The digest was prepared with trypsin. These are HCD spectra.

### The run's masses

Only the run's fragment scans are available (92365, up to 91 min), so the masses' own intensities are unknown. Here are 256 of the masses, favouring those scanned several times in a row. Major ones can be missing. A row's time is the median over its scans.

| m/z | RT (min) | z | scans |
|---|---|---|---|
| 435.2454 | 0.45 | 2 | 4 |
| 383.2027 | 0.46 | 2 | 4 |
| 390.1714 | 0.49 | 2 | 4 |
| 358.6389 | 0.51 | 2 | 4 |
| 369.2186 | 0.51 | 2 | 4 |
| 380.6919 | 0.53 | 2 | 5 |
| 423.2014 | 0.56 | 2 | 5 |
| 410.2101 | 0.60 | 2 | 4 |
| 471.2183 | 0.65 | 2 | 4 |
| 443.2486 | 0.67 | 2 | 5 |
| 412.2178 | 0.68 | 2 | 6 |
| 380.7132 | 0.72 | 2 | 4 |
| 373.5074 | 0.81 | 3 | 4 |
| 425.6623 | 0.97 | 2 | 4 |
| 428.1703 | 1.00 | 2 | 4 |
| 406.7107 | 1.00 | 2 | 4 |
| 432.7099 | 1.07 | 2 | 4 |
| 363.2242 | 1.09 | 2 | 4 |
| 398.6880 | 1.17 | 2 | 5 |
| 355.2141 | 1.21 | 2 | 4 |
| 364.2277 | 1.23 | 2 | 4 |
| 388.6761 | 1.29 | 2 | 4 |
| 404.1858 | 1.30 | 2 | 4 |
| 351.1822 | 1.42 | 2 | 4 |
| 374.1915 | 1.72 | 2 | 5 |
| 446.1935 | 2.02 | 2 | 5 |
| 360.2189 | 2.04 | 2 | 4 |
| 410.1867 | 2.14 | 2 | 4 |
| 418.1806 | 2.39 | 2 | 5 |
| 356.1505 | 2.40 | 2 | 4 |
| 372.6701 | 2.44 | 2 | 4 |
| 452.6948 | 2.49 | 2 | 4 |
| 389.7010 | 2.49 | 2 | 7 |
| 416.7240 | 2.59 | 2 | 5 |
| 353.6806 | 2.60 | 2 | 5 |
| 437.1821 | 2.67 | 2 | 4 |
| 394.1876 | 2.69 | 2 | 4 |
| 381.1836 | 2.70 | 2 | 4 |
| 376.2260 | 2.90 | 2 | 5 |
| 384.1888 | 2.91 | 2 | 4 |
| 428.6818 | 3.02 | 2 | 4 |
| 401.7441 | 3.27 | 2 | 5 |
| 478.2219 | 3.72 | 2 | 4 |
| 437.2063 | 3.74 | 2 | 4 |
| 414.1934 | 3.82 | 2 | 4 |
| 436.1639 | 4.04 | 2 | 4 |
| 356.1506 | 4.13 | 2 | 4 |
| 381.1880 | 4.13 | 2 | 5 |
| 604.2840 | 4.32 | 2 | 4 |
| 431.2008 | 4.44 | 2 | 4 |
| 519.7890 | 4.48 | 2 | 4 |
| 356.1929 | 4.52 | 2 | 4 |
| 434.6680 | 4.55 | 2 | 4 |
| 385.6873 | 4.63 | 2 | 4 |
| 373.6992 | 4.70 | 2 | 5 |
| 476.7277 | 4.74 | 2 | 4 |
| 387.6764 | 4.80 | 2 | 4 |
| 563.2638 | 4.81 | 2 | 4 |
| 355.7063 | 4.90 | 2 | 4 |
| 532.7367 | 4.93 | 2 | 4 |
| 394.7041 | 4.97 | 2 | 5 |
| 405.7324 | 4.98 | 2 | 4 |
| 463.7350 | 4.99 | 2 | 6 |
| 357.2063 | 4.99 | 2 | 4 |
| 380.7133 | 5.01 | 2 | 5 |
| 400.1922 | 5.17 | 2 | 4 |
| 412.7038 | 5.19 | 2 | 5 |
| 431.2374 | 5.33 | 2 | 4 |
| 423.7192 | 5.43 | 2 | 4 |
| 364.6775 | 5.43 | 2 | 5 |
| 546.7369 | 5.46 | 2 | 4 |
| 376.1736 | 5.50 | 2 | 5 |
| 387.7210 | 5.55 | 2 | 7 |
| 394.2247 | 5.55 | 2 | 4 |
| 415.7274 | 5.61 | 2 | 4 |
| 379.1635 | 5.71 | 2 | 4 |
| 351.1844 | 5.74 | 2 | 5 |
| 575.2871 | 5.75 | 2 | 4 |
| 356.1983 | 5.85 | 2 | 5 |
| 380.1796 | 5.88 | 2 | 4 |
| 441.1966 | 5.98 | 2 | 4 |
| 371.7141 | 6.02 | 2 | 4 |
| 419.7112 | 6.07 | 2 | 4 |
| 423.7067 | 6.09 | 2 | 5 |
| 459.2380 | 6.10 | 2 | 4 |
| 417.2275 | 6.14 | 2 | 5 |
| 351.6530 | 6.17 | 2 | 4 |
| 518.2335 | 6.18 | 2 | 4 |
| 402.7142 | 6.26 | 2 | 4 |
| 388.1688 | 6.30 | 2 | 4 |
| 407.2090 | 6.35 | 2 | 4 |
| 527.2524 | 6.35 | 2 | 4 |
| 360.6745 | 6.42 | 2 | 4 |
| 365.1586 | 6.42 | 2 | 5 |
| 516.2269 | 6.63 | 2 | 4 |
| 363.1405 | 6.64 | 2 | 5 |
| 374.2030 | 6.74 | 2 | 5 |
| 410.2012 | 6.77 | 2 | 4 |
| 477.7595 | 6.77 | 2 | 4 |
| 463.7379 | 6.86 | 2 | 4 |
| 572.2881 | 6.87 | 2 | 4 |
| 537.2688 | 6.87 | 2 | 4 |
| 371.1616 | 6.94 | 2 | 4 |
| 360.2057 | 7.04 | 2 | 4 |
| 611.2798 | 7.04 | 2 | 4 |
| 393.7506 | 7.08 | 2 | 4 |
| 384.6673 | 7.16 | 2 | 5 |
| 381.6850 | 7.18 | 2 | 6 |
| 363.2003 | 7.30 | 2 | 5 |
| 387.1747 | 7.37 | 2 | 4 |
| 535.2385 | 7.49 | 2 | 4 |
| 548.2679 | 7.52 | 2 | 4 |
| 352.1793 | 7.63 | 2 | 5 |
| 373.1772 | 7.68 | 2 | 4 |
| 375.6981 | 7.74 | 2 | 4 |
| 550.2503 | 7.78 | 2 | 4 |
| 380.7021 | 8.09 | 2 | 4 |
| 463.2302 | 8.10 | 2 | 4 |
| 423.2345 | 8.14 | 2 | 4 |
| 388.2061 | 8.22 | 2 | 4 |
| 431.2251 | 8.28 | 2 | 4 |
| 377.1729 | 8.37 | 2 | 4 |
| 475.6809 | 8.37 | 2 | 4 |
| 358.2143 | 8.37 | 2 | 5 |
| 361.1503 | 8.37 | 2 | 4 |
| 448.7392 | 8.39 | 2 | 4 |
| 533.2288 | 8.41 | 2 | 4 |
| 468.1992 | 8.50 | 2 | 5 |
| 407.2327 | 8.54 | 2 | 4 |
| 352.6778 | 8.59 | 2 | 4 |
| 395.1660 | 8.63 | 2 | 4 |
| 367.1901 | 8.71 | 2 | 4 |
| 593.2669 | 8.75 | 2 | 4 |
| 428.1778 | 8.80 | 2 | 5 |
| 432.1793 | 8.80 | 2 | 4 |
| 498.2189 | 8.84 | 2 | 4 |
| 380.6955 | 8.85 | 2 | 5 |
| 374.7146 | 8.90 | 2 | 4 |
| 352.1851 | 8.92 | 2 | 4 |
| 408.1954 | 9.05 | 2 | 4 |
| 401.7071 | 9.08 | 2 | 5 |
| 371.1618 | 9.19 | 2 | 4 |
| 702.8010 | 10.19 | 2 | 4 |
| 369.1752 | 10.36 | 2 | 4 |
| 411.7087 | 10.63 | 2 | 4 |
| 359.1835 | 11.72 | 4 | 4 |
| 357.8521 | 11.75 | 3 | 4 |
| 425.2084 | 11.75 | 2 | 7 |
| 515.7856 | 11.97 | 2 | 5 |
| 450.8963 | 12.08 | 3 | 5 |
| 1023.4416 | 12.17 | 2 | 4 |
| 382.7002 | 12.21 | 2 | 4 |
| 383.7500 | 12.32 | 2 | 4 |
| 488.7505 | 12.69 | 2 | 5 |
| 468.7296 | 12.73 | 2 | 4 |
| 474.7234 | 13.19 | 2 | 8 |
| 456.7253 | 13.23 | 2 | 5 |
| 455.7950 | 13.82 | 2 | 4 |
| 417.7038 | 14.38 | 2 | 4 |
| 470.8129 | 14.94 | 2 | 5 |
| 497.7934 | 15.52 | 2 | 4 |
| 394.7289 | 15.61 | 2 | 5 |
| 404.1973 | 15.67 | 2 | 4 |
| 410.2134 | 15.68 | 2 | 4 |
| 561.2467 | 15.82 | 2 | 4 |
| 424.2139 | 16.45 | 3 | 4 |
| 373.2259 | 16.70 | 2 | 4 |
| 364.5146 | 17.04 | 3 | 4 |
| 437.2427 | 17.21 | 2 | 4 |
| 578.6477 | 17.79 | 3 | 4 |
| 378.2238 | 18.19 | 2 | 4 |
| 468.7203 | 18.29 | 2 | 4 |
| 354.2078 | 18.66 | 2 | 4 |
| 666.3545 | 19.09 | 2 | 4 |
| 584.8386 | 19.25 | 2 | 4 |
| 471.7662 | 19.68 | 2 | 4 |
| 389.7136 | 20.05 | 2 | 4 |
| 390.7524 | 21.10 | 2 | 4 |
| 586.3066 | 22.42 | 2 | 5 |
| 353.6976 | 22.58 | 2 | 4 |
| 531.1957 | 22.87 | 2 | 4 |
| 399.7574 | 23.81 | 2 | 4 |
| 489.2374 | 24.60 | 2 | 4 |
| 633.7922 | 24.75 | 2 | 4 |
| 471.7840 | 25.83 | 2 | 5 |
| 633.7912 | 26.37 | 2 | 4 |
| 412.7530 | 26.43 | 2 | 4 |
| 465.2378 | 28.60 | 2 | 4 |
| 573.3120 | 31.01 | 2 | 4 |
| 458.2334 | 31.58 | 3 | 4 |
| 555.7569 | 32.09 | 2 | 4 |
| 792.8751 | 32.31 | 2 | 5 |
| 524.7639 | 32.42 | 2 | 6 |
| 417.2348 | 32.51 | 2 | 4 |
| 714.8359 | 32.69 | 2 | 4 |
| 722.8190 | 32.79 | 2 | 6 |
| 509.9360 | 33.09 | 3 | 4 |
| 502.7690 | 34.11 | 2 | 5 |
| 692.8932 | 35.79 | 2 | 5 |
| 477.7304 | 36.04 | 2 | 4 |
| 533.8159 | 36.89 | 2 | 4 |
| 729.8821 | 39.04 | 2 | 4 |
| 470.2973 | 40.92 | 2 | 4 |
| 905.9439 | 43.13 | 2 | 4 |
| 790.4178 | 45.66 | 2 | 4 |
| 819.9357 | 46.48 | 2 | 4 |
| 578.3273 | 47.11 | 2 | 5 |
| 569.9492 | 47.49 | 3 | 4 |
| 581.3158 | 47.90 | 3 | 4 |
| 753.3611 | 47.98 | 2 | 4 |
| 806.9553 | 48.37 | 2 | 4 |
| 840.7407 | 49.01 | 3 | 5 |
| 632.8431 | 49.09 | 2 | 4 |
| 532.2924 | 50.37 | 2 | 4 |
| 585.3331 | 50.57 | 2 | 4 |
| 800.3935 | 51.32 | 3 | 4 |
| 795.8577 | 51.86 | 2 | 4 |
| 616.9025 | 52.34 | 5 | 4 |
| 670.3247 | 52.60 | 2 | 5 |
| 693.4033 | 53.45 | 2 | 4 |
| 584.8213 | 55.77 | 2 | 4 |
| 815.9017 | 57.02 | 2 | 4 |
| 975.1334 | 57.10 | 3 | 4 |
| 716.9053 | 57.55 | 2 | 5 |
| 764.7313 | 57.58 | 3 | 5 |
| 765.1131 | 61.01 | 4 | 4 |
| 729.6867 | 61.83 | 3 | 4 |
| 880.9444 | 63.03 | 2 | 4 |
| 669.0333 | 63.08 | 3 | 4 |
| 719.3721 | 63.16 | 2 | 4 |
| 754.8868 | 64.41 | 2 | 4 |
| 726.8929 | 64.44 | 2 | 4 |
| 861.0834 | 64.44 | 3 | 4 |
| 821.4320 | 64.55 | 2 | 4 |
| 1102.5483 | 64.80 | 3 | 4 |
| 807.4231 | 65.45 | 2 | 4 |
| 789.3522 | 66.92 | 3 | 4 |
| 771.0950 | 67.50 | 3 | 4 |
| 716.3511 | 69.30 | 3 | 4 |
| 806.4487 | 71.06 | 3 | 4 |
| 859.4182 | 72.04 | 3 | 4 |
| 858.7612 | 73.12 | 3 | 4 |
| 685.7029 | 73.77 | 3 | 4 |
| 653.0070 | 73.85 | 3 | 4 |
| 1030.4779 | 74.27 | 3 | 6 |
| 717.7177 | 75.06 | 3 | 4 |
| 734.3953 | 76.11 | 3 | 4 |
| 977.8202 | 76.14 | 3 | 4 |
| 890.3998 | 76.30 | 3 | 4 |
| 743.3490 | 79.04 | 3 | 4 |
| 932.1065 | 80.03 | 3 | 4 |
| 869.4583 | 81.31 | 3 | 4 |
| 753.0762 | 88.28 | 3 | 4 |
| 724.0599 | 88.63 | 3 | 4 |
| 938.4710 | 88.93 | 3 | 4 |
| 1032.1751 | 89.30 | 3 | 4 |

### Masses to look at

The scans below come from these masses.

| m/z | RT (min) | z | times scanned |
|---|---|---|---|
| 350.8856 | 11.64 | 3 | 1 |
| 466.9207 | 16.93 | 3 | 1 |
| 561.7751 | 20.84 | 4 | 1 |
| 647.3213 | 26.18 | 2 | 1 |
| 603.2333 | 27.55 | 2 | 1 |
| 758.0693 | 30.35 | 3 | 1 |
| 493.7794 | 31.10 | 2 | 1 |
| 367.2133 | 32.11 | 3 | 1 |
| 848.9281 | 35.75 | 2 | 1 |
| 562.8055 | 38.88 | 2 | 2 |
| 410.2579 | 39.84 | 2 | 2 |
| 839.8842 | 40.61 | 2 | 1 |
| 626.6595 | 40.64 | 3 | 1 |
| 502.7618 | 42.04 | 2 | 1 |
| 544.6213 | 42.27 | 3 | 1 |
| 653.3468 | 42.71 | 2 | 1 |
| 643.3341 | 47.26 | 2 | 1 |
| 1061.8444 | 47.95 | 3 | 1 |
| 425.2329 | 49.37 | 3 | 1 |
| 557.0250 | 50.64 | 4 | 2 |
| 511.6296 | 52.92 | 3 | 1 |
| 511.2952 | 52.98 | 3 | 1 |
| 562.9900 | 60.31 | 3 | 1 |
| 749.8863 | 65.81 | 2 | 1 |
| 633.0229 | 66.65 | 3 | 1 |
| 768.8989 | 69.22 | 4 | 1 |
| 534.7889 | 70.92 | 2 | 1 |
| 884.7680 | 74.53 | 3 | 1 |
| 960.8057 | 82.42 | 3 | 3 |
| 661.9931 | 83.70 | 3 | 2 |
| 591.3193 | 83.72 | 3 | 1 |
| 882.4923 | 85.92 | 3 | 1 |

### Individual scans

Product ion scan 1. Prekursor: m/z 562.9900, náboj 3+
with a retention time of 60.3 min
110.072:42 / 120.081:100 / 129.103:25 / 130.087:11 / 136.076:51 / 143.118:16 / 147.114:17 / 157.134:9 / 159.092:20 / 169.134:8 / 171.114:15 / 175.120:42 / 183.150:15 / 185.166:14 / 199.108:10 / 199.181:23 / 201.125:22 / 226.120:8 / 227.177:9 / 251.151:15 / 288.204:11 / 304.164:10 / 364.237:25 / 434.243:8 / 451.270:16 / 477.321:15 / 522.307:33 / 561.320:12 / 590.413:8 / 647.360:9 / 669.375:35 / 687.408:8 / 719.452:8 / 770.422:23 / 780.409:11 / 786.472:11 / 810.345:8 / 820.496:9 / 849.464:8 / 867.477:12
Ions assigned: 175.12 [y1], 288.20 [y2], 451.27 [y3], 522.31 [y4], 669.38 [y5], 770.42 [y6], 867.48 [y7], 434.24 [y7^2], 227.18 [b2], 364.24 [b3], 477.32 [b4], 719.45 [b6], 820.50 [b7], 849.46 [y7-H2O], 199.18 [a2], 171.11 [TP-CO internal], 199.11 [TP internal], 251.15 [IH internal], 110.07 [immonium H], 120.08 [immonium F], 136.08 [immonium Y]
Interpretation: LIHLLETPTFAYLR
Probability: 99%

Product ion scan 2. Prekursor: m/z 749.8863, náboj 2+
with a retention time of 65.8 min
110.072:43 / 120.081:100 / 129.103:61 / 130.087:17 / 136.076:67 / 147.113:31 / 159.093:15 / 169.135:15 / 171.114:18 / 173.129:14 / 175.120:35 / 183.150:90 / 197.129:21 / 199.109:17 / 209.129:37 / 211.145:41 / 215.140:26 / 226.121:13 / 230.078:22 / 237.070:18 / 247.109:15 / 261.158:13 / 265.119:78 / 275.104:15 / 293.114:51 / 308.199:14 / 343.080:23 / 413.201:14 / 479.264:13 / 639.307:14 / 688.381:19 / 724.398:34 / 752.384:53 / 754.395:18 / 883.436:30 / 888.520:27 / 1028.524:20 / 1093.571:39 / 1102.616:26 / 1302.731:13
Ions assigned: 147.11 [y1], 261.16 [y2], 479.26 [y4], 754.40 [y7], 883.44 [y8], 1093.57 [y10], 293.11 [b2], 129.10 [y1-H2O], 130.09 [y1-NH3], 275.10 [b2-H2O], 265.12 [a2], 120.08 [immonium F], 136.08 [immonium Y]
Interpretation: EYLPIEGFAAFNK
Probability: 90%

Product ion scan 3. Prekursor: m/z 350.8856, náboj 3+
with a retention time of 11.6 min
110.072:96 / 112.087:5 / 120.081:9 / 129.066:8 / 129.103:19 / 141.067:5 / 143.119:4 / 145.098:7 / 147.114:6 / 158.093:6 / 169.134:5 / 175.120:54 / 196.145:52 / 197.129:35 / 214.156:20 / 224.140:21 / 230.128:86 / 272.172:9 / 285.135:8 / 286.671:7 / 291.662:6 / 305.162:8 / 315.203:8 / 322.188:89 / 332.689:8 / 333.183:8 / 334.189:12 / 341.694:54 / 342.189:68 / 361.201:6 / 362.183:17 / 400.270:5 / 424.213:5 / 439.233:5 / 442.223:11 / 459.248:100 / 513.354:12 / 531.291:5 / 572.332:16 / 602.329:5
Ions assigned: 175.12 [y1], 272.17 [y2], 400.27 [y3], 513.35 [y4], 439.23 [b4], 158.09 [y1-NH3], 110.07 [immonium H], 112.09 [immonium R-NH3]
Interpretation: HSTIVLKPR
Probability: 98%

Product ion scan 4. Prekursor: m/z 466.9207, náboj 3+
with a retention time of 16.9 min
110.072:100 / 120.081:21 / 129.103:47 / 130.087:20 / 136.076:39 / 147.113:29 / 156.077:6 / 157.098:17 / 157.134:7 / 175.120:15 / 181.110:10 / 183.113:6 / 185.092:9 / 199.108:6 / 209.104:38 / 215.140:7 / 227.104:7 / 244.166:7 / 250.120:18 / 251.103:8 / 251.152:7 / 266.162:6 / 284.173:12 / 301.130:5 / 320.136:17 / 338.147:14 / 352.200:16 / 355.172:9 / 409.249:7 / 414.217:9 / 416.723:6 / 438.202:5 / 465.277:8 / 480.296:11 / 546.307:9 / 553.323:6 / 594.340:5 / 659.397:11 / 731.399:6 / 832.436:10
Ions assigned: 147.11 [y1], 284.17 [y2], 480.30 [y4], 594.34 [y5], 731.40 [y6], 185.09 [b2], 129.10 [y1-H2O], 130.09 [y1-NH3], 266.16 [y2-H2O], 157.10 [a2], 110.07 [immonium H]
Interpretation: SPELLQHNPVHK
Probability: 99%

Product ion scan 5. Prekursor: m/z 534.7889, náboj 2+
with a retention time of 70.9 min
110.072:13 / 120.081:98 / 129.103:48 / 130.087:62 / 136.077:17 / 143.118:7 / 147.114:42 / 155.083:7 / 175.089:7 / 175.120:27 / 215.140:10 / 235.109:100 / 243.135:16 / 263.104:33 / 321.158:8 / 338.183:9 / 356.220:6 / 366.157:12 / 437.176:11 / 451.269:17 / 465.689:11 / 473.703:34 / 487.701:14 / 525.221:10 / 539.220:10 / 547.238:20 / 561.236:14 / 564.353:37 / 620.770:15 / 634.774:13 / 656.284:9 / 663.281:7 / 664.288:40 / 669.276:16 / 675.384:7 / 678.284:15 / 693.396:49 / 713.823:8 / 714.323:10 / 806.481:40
Ions assigned: 175.12 [y1], 338.18 [y2], 451.27 [y3], 564.35 [y4], 693.40 [y5], 806.48 [y6], 263.10 [b2], 321.16 [y2-NH3], 675.38 [y5-H2O], 235.11 [a2], 215.14 [LE-CO internal], 243.14 [LE internal], 356.22 [LEI internal], 120.08 [immonium F], 136.08 [immonium Y]
Interpretation: DFLEILYR
Probability: 99%

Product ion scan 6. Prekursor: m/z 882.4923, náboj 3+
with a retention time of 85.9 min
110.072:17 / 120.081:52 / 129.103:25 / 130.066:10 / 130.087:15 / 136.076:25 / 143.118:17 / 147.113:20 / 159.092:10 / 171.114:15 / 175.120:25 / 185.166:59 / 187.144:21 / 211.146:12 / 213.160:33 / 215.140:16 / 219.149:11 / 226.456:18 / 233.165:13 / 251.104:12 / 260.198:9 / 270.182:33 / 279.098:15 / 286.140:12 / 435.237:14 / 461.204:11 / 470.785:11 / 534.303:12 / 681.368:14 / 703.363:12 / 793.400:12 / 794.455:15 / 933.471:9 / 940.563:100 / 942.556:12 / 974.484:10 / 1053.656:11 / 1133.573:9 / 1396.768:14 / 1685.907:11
Ions assigned: 147.11 [y1], 260.20 [y2], 940.56 [y8], 470.79 [y8^2], 1053.66 [y9], 213.16 [b2], 270.18 [b3], 129.10 [y1-H2O], 130.09 [y1-NH3], 185.17 [a2], 143.12 [GI-CO internal], 171.11 [GI internal], 211.15 [IP internal], 251.10 [DY-CO internal], 279.10 [DY internal], 286.14 [GID internal], 435.24 [IPSH internal], 534.30 [PSHLV internal], 110.07 [immonium H], 120.08 [immonium F], 136.08 [immonium Y]
Interpretation: LVGIDYLSVAAFDDLIPSHLVFLK
Probability: 90%

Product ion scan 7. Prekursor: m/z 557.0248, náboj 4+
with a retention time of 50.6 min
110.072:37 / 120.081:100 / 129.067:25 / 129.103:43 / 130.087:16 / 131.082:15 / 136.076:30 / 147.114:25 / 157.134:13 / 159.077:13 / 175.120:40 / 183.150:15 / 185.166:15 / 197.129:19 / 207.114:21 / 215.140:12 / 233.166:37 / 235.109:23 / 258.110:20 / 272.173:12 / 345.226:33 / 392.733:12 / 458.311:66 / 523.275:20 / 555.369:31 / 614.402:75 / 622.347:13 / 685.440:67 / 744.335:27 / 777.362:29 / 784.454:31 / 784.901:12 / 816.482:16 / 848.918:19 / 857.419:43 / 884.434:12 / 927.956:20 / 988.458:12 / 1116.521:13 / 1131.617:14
Ions assigned: 175.12 [y1], 272.17 [y2], 523.28 [y4], 622.35 [y5], 848.92 [y14^2], 884.43 [y15^2], 927.96 [y16^2], 129.07 [b2], 258.11 [b3], 744.34 [b14-NH3^2], 110.07 [immonium H]
Interpretation: AGELSAEEMDRLMAVVHNPR
Probability: 90%

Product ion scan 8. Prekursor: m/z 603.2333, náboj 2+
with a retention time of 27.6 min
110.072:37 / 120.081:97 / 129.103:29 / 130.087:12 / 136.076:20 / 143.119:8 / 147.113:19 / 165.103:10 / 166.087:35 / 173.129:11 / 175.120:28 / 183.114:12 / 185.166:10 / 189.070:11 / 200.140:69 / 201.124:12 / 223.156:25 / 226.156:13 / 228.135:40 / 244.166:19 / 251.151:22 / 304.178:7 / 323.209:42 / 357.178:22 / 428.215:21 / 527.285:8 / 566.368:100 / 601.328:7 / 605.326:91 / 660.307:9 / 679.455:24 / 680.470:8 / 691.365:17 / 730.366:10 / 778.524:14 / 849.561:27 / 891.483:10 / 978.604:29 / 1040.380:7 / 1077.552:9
Ions assigned: 166.09 [y1], 251.15 [b2], 1040.38 [b9], 304.18 [b3-H2O], 223.16 [a2], 110.07 [immonium H], 120.08 [immonium F]
Interpretation: HIAEEDDDDF
Probability: 60%
Other possibilities: other (40%)

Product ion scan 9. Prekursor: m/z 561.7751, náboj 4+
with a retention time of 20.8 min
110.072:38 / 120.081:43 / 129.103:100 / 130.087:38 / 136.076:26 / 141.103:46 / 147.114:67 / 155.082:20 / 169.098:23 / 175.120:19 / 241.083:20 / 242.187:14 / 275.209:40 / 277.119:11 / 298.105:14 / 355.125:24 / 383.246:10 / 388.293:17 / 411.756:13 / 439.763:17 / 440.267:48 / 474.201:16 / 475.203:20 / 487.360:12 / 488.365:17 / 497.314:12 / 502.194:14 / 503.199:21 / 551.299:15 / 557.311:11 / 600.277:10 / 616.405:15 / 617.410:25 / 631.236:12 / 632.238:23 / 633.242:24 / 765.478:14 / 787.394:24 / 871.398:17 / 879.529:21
Ions assigned: 147.11 [y1], 871.40 [y8], 787.39 [y14^2], 169.10 [b2], 600.28 [b6], 129.10 [y1-H2O], 130.09 [y1-NH3], 141.10 [a2], 110.07 [immonium H], 136.08 [immonium Y]
Interpretation: APPGYNAPQQVHITQGDHEGK
Probability: 90%

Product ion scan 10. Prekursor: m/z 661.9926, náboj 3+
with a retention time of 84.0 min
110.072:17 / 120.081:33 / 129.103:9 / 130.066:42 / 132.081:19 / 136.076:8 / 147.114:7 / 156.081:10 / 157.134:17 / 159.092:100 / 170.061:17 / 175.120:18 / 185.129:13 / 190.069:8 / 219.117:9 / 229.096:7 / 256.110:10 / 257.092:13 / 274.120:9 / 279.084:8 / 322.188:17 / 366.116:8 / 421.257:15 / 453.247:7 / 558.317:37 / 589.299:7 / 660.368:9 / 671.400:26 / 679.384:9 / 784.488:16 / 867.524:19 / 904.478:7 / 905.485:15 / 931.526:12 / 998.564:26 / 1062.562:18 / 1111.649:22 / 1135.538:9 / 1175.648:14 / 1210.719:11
Ions assigned: 175.12 [y1], 322.19 [y2], 421.26 [y3], 558.32 [y4], 671.40 [y5], 784.49 [y6], 931.53 [y7], 1062.56 [y8], 1175.65 [y9], 274.12 [b2], 867.52 [y7-CH4SO], 998.56 [y8-CH4SO], 1111.65 [y9-CH4SO], 1210.72 [y10-CH4SO], 256.11 [b2-H2O], 279.08 [M[Oxidation]M internal], 366.12 [SM[Oxidation]M internal], 110.07 [immonium H], 120.08 [immonium F], 159.09 [immonium W]
Interpretation: WSASM[Oxidation]MVLMM[Oxidation]ILHVFR
Probability: 50%
Other possibilities: WSASMM[Oxidation]VLMM[Oxidation]ILHVFR (40%)
Too few site-determining ions to place the modification firmly.

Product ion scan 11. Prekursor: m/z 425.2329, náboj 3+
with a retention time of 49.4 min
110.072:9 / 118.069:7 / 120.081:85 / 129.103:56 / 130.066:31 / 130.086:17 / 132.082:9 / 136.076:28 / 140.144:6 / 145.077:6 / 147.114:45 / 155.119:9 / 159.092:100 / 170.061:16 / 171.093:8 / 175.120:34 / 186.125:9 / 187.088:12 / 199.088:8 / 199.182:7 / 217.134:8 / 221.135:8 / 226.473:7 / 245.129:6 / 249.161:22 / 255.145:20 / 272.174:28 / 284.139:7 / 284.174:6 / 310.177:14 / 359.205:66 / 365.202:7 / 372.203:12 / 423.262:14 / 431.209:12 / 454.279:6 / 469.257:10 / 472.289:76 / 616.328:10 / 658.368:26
Ions assigned: 175.12 [y1], 272.17 [y2], 359.21 [y3], 472.29 [y4], 658.37 [y5], 186.13 [b2], 372.20 [b3], 469.26 [b4], 616.33 [b5], 255.15 [y2-NH3], 454.28 [y4-H2O], 217.13 [PF-CO internal], 245.13 [PF internal], 284.14 [WP internal], 431.21 [WPF internal], 120.08 [immonium F], 159.09 [immonium W]
Interpretation: GKWPFWLSPR
Probability: 99%

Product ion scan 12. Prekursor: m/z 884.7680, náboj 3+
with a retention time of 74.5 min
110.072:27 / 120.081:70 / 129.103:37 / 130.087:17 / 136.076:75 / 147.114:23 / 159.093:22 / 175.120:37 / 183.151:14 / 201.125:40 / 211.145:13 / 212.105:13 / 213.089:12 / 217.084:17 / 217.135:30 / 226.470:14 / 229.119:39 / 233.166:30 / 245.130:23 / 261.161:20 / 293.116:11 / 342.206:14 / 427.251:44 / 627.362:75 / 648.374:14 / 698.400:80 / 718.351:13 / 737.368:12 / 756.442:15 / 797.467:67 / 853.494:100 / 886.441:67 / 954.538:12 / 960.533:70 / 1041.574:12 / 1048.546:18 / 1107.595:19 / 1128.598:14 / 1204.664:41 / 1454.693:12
Ions assigned: 175.12 [y1], 756.44 [y7], 853.49 [y8], 427.25 [y8^2], 954.54 [y9], 1041.57 [y10], 1128.60 [y11], 229.12 [b2], 342.21 [b3], 201.13 [a2], 120.08 [immonium F], 136.08 [immonium Y]
Interpretation: DLLSSFYSPDPNSTSSTPPLNAVSR
Probability: 90%

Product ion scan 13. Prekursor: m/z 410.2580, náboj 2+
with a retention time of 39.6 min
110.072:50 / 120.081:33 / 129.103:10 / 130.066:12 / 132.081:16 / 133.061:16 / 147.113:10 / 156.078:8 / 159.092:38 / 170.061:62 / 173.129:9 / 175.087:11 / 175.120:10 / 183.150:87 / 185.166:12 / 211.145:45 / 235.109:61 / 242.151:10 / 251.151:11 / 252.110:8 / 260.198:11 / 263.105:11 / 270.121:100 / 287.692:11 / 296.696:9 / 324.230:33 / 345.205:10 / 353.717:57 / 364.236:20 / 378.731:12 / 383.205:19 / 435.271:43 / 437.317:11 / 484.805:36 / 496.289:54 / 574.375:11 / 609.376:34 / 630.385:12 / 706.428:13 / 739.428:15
Ions assigned: 156.08 [y1], 496.29 [y4], 609.38 [y5], 706.43 [y6], 353.72 [y6^2], 211.15 [b2], 324.23 [b3], 251.15 [y2-H2O], 345.21 [y6-NH3^2], 183.15 [a2], 110.07 [immonium H]
Interpretation: LPIQVLH
Probability: 30%
Other possibilities: IPLQVLH (30%); LPLQVIH (30%)
Mass alone cannot separate the I and L versions.

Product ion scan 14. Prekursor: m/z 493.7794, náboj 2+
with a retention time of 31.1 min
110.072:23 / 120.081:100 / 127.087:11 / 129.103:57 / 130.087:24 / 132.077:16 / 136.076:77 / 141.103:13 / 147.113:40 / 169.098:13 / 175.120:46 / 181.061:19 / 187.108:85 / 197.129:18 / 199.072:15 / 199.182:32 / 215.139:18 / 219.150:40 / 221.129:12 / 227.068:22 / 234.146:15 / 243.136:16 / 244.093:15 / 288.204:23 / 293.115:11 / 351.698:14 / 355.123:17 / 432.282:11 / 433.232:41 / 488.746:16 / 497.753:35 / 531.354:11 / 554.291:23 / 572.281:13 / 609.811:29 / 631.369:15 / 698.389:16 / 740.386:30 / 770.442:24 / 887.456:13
Ions assigned: 147.11 [y1], 631.37 [y5], 129.10 [y1-H2O], 130.09 [y1-NH3]
Interpretation: NQLLEIEK
Probability: 90%

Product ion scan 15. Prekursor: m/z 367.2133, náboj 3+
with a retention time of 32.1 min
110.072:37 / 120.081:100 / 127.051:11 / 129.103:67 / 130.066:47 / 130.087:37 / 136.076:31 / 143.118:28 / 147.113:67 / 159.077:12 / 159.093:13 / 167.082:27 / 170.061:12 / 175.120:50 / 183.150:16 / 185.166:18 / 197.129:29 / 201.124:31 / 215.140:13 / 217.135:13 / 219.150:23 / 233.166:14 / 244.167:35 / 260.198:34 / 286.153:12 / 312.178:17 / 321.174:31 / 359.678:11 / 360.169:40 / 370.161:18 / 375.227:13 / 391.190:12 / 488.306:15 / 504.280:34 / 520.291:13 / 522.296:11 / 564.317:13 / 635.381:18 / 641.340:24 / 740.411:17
Ions assigned: 175.12 [y1], 504.28 [y4], 641.34 [y5], 321.17 [y5^2], 740.41 [y6], 286.15 [y2-H2O], 233.17 [a2], 110.07 [immonium H], 120.08 [immonium F]
Interpretation: LFVVHLSER
Probability: 99%

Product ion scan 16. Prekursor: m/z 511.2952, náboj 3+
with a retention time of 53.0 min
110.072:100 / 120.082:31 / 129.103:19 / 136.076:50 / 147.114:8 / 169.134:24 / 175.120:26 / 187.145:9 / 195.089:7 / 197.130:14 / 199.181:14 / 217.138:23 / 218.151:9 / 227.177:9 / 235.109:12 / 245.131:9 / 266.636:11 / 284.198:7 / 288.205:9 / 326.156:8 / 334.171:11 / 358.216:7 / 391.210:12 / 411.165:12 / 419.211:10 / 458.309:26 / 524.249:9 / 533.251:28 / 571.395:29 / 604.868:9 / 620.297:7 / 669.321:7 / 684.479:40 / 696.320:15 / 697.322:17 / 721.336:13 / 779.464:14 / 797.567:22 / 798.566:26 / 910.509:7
Ions assigned: 147.11 [y1], 218.15 [y2], 620.30 [y6], 721.34 [y7], 129.10 [y1-H2O], 169.13 [b3-H2O^2], 120.08 [immonium F]
Interpretation: LKLPFLVTTADDAK
Probability: 90%

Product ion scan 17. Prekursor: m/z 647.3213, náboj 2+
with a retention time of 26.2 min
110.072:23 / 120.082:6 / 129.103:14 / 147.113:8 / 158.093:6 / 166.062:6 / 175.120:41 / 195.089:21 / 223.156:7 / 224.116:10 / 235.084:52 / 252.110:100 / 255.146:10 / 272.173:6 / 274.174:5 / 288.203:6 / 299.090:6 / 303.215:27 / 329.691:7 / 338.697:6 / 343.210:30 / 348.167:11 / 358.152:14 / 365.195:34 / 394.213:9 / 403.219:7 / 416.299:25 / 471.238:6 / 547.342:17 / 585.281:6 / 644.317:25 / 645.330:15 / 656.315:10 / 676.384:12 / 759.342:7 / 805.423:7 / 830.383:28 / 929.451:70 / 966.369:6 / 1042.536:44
Ions assigned: 175.12 [y1], 272.17 [y2], 343.21 [y3], 644.32 [y5], 759.34 [y6], 830.38 [y7], 929.45 [y8], 1042.54 [y9], 252.11 [b2], 365.20 [b3], 158.09 [y1-NH3], 255.15 [y2-NH3], 235.08 [b2-NH3], 348.17 [b3-NH3], 224.12 [a2], 110.07 [immonium H]
Interpretation: NHIVADWDAPR
Probability: 99%

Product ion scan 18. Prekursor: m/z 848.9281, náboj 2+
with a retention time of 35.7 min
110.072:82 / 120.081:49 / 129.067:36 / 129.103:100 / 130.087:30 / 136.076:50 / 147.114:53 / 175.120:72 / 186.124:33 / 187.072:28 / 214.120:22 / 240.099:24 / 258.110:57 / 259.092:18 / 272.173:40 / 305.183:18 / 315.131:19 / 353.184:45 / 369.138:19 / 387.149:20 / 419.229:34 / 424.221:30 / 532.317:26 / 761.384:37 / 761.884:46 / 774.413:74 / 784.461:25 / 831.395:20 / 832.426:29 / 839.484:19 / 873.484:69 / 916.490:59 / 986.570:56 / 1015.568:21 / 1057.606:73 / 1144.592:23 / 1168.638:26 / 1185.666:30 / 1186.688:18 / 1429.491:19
Ions assigned: 175.12 [y1], 916.49 [y9], 1144.59 [y11], 353.18 [b3], 424.22 [b4]
Interpretation: [Gln->pyro-Glu]-QLQAEEVGGGDKEVVR
Probability: 90%

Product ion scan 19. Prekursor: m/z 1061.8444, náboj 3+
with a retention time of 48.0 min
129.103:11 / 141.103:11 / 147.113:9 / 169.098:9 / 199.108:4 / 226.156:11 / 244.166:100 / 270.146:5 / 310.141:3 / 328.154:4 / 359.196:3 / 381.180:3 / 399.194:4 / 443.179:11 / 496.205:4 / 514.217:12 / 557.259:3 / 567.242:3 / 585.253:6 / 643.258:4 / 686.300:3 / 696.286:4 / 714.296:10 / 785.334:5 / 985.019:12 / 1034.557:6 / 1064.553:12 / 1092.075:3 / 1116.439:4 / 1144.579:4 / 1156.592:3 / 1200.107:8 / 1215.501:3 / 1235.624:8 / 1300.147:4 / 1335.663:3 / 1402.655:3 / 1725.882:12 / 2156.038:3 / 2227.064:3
Ions assigned: 147.11 [y1], 244.17 [y2], 359.20 [y3], 1144.58 [y12], 985.02 [y19^2], 1034.56 [y20^2], 1092.08 [y21^2], 1156.59 [y22^2], 1200.11 [y23^2], 1235.62 [y24^2], 1300.15 [y25^2], 1335.66 [y26^2], 169.10 [b2], 270.15 [b3], 514.22 [b5], 585.25 [b6], 714.30 [b7], 785.33 [b8], 1116.44 [b11], 1215.50 [b12], 129.10 [y1-H2O], 226.16 [y2-H2O], 381.18 [b4-H2O], 496.21 [b5-H2O], 567.24 [b6-H2O], 696.29 [b7-H2O], 141.10 [a2], 557.26 [a6], 686.30 [a7], 199.11 [PT internal], 310.14 [PTE-H2O internal], 328.15 [PTE internal], 443.18 [PTED internal], 643.26 [PTEDAE internal]
Interpretation: APTEDAEASEDVPLLEESRPSGGTLTTADPK
Probability: 99%

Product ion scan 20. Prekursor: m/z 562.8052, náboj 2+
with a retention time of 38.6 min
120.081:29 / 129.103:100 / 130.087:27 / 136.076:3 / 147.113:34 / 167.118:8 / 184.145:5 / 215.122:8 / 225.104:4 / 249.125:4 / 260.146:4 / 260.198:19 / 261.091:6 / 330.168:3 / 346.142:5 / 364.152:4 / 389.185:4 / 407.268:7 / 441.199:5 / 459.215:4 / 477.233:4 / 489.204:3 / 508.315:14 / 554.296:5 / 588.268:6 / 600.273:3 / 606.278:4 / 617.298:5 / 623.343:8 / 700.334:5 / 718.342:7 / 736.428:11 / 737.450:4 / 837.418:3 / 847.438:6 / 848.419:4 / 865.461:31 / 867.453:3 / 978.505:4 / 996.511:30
Ions assigned: 147.11 [y1], 260.20 [y2], 407.27 [y3], 508.32 [y4], 623.34 [y5], 736.43 [y6], 865.46 [y7], 996.51 [y8], 260.15 [b2], 389.19 [b3], 617.30 [b5], 718.34 [b6], 978.51 [b8], 129.10 [y1-H2O], 130.09 [y1-NH3], 600.27 [b5-NH3], 700.33 [b6-H2O], 554.30 [precursor-NH3^2], 249.13 [TF internal], 261.09 [ME internal], 330.17 [LDT internal], 346.14 [DTF-H2O internal], 364.15 [DTF internal], 477.23 [LDTF internal], 489.20 [MELD internal], 120.08 [immonium F]
Interpretation: KMELDTFLK
Probability: 99%

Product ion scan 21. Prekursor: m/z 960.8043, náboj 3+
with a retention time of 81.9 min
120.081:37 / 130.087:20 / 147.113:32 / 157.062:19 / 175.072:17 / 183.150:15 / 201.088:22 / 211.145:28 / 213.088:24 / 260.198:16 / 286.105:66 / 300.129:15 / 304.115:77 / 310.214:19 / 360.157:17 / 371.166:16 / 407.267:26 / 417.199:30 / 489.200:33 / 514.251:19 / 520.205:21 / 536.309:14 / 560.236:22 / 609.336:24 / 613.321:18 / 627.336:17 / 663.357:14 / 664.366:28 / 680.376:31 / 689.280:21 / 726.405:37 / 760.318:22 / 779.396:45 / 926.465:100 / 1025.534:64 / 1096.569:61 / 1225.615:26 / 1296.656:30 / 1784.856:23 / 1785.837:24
Ions assigned: 147.11 [y1], 260.20 [y2], 407.27 [y3], 536.31 [y4], 664.37 [y5], 779.40 [y6], 926.47 [y7], 1225.62 [y10], 1296.66 [y11], 175.07 [b2], 304.12 [b3], 417.20 [b4], 514.25 [b5], 627.34 [b6], 726.41 [b7], 1025.53 [b10], 1096.57 [b11], 130.09 [y1-NH3], 157.06 [b2-H2O], 286.11 [b3-H2O], 183.15 [LP-CO internal], 201.09 [EA internal], 211.15 [LP internal], 213.09 [PD internal], 300.13 [GNQ internal], 310.21 [PLV internal], 360.16 [PDF internal], 371.17 [GNQA internal], 489.20 [PDFE internal], 520.21 [FDQE internal], 560.24 [PDFEA internal], 609.34 [PLVGNQ internal], 689.28 [PDFEAE internal], 120.08 [immonium F]
Interpretation: SSELPLVGNQAPDFEAEAVFDQEFIK
Probability: 99%

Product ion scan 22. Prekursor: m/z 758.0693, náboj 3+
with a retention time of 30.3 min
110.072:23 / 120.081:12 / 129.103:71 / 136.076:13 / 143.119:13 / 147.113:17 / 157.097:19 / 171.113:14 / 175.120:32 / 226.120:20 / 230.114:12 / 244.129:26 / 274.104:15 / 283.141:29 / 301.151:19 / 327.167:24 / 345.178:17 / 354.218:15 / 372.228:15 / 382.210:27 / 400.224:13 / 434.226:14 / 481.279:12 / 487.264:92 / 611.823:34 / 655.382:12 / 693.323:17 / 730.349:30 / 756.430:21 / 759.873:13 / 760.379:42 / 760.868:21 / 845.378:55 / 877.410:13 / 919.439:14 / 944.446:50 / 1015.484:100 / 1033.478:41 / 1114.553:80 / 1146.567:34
Ions assigned: 147.11 [y1], 655.38 [y7], 230.11 [b4^2], 877.41 [b8], 129.10 [y1-H2O], 327.17 [b3-NH3], 730.35 [b7-H2O], 120.08 [immonium F]
Interpretation: KSQDFAAEVAAQTAAKPVASPGK
Probability: 60%
Other possibilities: other (40%)
Further peaks fit a co-eluting peptide: GVGSVVAVDQDPNTR (2+), giving 157.10 [b2], 175.12 [y1], 301.15 [b4], 487.26 [y4], 845.38 [y7], 944.45 [y8], 1015.48 [y9], 1114.55 [y10]

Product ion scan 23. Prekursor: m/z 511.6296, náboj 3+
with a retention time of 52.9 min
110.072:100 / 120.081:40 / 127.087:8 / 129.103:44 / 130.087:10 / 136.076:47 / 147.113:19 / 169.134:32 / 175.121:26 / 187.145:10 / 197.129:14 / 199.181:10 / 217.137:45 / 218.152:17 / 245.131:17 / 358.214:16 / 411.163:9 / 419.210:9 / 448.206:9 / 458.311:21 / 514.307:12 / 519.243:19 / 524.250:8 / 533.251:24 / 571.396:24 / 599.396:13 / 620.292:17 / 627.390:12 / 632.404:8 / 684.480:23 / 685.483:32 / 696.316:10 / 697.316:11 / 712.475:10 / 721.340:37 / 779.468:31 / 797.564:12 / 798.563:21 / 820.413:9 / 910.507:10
Ions assigned: 147.11 [y1], 218.15 [y2], 448.21 [y4], 519.24 [y5], 620.29 [y6], 721.34 [y7], 820.41 [y8], 599.40 [b5], 712.48 [b6], 129.10 [y1-H2O], 130.09 [y1-NH3], 169.13 [b3-H2O^2], 571.40 [a5], 684.48 [a6], 358.21 [LPF internal], 120.08 [immonium F], 685.48 [a6 M+1]
Interpretation: LKLPFLVTTADDAK at M+1
Probability: 99%

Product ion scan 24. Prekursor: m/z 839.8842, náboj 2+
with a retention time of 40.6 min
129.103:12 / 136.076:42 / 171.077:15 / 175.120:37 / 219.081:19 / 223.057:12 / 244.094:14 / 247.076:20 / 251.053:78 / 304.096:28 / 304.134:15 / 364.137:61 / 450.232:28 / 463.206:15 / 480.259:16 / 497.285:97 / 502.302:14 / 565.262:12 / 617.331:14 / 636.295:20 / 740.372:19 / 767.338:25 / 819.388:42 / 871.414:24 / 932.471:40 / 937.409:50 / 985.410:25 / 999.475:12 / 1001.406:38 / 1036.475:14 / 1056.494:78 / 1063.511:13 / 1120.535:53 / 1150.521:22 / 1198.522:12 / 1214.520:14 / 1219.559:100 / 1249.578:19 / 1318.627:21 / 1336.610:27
Ions assigned: 175.12 [y1], 502.30 [y4], 617.33 [y5], 819.39 [y7], 932.47 [y8], 1063.51 [y9], 1120.54 [y10], 1249.58 [y11], 1336.61 [y12]
Interpretation: VDQSEGMLSDDVVER
Probability: 99%
Further peaks fit a co-eluting peptide: DM[Oxidation]GYNVSMMADSTSR (2+), giving 450.23 [y4], 565.26 [y5], 636.30 [y6], 767.34 [y7], 985.41 [y9], 1198.52 [y11]

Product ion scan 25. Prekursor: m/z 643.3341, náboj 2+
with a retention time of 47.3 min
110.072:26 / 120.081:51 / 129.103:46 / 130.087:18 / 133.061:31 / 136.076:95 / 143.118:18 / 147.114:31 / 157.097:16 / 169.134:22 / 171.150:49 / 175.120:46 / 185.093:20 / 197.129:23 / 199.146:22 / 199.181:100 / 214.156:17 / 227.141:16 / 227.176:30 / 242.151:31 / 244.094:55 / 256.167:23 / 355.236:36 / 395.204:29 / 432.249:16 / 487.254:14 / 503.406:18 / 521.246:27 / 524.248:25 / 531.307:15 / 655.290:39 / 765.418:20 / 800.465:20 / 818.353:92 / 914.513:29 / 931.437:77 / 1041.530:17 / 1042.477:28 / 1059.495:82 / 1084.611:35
Ions assigned: 175.12 [y1], 395.20 [y3], 524.25 [y4], 655.29 [y5], 818.35 [y6], 931.44 [y7], 1059.50 [y8], 227.18 [b2], 355.24 [b3], 1042.48 [y8-NH3], 521.25 [y8-H2O^2], 199.18 [a2], 214.16 [IQ-CO internal], 242.15 [IQ internal], 136.08 [immonium Y]
Interpretation: IIQLYMEGYR
Probability: 99%
Further peaks fit a co-eluting peptide: VVGLNGVLQVER (2+), giving 199.15 [b2], 256.17 [b3], 800.47 [y7], 914.51 [y8], 1084.61 [y10]

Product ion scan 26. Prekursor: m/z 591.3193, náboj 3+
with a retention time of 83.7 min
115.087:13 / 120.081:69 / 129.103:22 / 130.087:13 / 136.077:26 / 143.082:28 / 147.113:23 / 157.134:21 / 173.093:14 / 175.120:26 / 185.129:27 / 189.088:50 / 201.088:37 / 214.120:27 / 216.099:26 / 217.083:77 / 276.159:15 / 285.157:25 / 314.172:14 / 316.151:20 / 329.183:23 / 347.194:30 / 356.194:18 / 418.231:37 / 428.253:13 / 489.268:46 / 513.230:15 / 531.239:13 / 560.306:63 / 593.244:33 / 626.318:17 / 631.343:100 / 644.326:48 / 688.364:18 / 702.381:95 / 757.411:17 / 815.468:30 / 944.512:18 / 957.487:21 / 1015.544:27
Ions assigned: 147.11 [y1], 276.16 [y2], 347.19 [y3], 418.23 [y4], 489.27 [y5], 560.31 [y6], 631.34 [y7], 702.38 [y8], 815.47 [y9], 944.51 [y10], 1015.54 [y11], 217.08 [b2], 316.15 [b3], 531.24 [b5], 644.33 [b6], 757.41 [b7], 957.49 [b9], 129.10 [y1-H2O], 130.09 [y1-NH3], 329.18 [y3-H2O], 513.23 [b5-H2O], 626.32 [b6-H2O], 189.09 [a2], 115.09 [AA-CO internal], 143.08 [AA internal], 157.13 [IA-CO internal], 173.09 [AE-CO internal], 185.13 [IA internal], 201.09 [AE internal], 214.12 [AAA internal], 216.10 [SQ internal], 285.16 [AAAA internal], 314.17 [IAE internal], 428.25 [VSQL internal]
Interpretation: SEVSQLIAELAAAAAAEK
Probability: 99%

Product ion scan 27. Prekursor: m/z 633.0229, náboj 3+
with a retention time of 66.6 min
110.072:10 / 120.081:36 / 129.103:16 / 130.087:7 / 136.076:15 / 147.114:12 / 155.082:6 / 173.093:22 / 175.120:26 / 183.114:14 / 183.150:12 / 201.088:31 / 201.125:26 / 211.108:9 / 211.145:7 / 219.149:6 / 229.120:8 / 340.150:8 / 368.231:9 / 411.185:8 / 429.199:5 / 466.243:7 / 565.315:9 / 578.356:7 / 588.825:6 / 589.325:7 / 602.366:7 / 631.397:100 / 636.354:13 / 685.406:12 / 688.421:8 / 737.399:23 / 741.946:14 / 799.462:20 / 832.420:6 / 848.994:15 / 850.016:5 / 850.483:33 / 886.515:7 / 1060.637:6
Ions assigned: 175.12 [y1], 688.42 [y6], 886.52 [y8], 578.36 [y10^2], 685.41 [y12^2], 741.95 [y13^2], 799.46 [y14^2], 848.99 [y15^2], 201.09 [b2], 173.09 [a2], 120.08 [immonium F]
Interpretation: AEVDIVDRLPTPFGLVR
Probability: 99%

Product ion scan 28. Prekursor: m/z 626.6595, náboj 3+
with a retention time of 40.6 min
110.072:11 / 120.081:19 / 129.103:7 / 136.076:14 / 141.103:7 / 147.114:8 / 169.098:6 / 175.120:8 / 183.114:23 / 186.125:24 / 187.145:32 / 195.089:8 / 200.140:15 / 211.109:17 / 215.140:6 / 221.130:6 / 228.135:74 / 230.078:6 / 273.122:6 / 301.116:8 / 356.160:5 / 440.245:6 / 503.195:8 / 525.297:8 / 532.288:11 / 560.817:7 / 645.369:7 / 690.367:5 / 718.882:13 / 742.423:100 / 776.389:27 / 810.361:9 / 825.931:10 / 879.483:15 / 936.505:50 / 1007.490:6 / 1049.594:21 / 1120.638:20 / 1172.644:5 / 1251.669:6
Ions assigned: 175.12 [y1], 532.29 [y6], 645.37 [y7], 742.42 [y8], 879.48 [y9], 440.25 [y9^2], 936.51 [y10], 1049.59 [y11], 525.30 [y11^2], 1120.64 [y12], 560.82 [y12^2], 1251.67 [y13], 690.37 [y15^2], 718.88 [y16^2], 776.39 [y17^2], 825.93 [y18^2], 228.14 [b2], 211.11 [b2-NH3], 200.14 [a2], 195.09 [GH internal], 230.08 [N[Deamidated]GG internal], 301.12 [N[Deamidated]GGA internal], 110.07 [immonium H]
Interpretation: INVN[Deamidated]GGAMALGHPLGATGAR
Probability: 90%

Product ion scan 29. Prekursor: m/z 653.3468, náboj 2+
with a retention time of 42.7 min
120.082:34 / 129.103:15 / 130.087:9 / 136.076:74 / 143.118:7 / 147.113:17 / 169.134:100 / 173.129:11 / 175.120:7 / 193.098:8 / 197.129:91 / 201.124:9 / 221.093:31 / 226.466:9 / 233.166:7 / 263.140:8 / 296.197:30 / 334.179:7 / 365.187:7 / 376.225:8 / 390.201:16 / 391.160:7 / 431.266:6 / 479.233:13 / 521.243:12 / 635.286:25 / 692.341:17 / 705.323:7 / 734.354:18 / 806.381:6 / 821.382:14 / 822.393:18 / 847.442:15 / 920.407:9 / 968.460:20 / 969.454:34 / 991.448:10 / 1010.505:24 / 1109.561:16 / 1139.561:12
Ions assigned: 147.11 [y1], 390.20 [y3], 521.24 [y4], 635.29 [y5], 734.35 [y6], 847.44 [y7], 1010.51 [y8], 1109.56 [y9], 197.13 [b2], 296.20 [b3], 129.10 [y1-H2O], 130.09 [y1-NH3], 169.13 [a2], 263.14 [VY internal], 376.23 [VYL internal], 136.08 [immonium Y]
Interpretation: PVVYLVNMNEK
Probability: 99%

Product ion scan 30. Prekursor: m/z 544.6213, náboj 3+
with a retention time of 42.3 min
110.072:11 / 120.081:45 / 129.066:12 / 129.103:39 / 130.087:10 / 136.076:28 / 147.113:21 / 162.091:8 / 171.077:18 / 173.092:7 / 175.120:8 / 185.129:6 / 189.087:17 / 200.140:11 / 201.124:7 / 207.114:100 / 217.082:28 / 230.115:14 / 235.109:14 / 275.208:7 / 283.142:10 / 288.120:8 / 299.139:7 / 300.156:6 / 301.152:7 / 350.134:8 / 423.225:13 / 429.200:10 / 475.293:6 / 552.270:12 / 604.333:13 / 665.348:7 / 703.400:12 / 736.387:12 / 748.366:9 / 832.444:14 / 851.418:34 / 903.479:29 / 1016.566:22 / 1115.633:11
Ions assigned: 147.11 [y1], 275.21 [y2], 475.29 [y4], 604.33 [y5], 703.40 [y6], 832.44 [y7], 903.48 [y8], 1016.57 [y9], 1115.63 [y10], 217.08 [b2], 288.12 [b3], 129.10 [y1-H2O], 130.09 [y1-NH3], 189.09 [a2], 283.14 [ATQ-H2O internal], 300.16 [AEV internal], 301.15 [ATQ internal], 429.20 [AEVE internal]
Interpretation: TDATQVLAEVEEAKK
Probability: 99%

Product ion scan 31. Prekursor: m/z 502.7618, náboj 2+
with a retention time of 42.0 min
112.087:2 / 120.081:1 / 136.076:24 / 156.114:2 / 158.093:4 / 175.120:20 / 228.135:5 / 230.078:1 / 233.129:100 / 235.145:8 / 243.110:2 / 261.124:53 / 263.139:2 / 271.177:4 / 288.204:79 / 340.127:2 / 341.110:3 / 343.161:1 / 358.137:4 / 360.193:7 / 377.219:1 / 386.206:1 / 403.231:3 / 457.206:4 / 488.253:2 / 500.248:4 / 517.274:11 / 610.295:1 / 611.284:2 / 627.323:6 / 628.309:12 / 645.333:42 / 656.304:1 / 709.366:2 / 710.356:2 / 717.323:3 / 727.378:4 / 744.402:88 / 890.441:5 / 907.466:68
Ions assigned: 175.12 [y1], 288.20 [y2], 403.23 [y3], 517.27 [y4], 645.33 [y5], 744.40 [y6], 907.47 [y7], 261.12 [b2], 360.19 [b3], 488.25 [b4], 717.32 [b6], 158.09 [y1-NH3], 271.18 [y2-NH3], 386.21 [y3-NH3], 500.25 [y4-NH3], 627.32 [y5-H2O], 628.31 [y5-NH3], 727.38 [y6-NH3], 890.44 [y7-NH3], 233.13 [a2], 228.14 [VQ internal], 230.08 [ND internal], 235.15 [YV-CO internal], 243.11 [QN internal], 263.14 [YV internal], 343.16 [NDL internal], 358.14 [QND internal], 457.21 [VQND internal], 112.09 [immonium R-NH3], 136.08 [immonium Y]
Interpretation: PYVQNDLR
Probability: 99%

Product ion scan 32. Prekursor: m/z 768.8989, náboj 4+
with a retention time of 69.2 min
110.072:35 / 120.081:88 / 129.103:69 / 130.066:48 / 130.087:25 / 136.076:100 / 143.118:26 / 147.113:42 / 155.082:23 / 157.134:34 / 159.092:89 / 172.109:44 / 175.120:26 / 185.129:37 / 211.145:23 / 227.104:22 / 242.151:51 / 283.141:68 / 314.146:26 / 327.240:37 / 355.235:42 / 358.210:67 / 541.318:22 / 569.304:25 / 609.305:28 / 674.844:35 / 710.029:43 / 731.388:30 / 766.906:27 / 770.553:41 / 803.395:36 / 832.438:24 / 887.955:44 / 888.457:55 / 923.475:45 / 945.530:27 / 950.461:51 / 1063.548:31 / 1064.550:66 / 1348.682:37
Ions assigned: 147.11 [y1], 358.21 [y4], 803.40 [y8], 950.46 [y9], 1063.55 [y10], 1348.68 [y13], 674.84 [y13^2], 731.39 [y14^2], 766.91 [y15^2], 887.96 [y18^2], 923.48 [y19^2], 1064.55 [y22^2], 710.03 [y22^3], 185.13 [b2], 242.15 [b3], 355.24 [b4], 945.53 [b9], 129.10 [y1-H2O], 130.09 [y1-NH3], 157.13 [a2], 327.24 [a4], 155.08 [PG internal], 283.14 [PGQ internal], 314.15 [GQAG internal], 110.07 [immonium H], 120.08 [immonium F], 136.08 [immonium Y], 159.09 [immonium W], 888.46 [y18^2 M+1]
Interpretation: IAGILWAGYPGQAGGQAIADVIFGHHNPGGK
Probability: 99%

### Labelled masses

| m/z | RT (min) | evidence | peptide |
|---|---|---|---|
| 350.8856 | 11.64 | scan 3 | HSTIVLKPR |
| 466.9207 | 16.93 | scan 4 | SPELLQHNPVHK |
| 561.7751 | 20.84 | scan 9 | APPGYNAPQQVHITQGDHEGK |
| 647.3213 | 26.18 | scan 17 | NHIVADWDAPR |
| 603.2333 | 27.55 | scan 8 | HIAEEDDDDF (uncertain) |
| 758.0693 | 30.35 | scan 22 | KSQDFAAEVAAQTAAKPVASPGK (uncertain) |
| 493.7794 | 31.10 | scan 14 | NQLLEIEK |
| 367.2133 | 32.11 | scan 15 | LFVVHLSER |
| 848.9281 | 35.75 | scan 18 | [Gln->pyro-Glu]-QLQAEEVGGGDKEVVR |
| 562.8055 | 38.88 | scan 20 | KMELDTFLK |
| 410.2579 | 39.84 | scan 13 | LPIQVLH (I or L uncertain) |
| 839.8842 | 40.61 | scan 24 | VDQSEGMLSDDVVER |
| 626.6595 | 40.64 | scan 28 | INVN[Deamidated]GGAMALGHPLGATGAR |
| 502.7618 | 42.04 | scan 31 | PYVQNDLR |
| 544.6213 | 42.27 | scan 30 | TDATQVLAEVEEAKK |
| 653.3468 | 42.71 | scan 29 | PVVYLVNMNEK |
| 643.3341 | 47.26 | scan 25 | IIQLYMEGYR |
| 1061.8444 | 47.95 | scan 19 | APTEDAEASEDVPLLEESRPSGGTLTTADPK |
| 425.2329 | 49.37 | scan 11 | GKWPFWLSPR |
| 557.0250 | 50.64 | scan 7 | AGELSAEEMDRLMAVVHNPR |
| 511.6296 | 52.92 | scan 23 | LKLPFLVTTADDAK at M+1 |
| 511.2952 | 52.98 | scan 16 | LKLPFLVTTADDAK |
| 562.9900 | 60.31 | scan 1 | LIHLLETPTFAYLR |
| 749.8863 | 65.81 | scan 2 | EYLPIEGFAAFNK |
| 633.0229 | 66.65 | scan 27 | AEVDIVDRLPTPFGLVR |
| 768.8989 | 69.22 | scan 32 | IAGILWAGYPGQAGGQAIADVIFGHHNPGGK |
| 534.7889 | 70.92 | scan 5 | DFLEILYR |
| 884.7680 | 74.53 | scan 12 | DLLSSFYSPDPNSTSSTPPLNAVSR |
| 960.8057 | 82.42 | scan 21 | SSELPLVGNQAPDFEAEAVFDQEFIK |
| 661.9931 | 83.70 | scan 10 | WSASM[Oxidation]MVLMM[Oxidation]ILHVFR (site uncertain) |
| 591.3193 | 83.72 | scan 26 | SEVSQLIAELAAAAAAEK |
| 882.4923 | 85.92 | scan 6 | LVGIDYLSVAAFDDLIPSHLVFLK |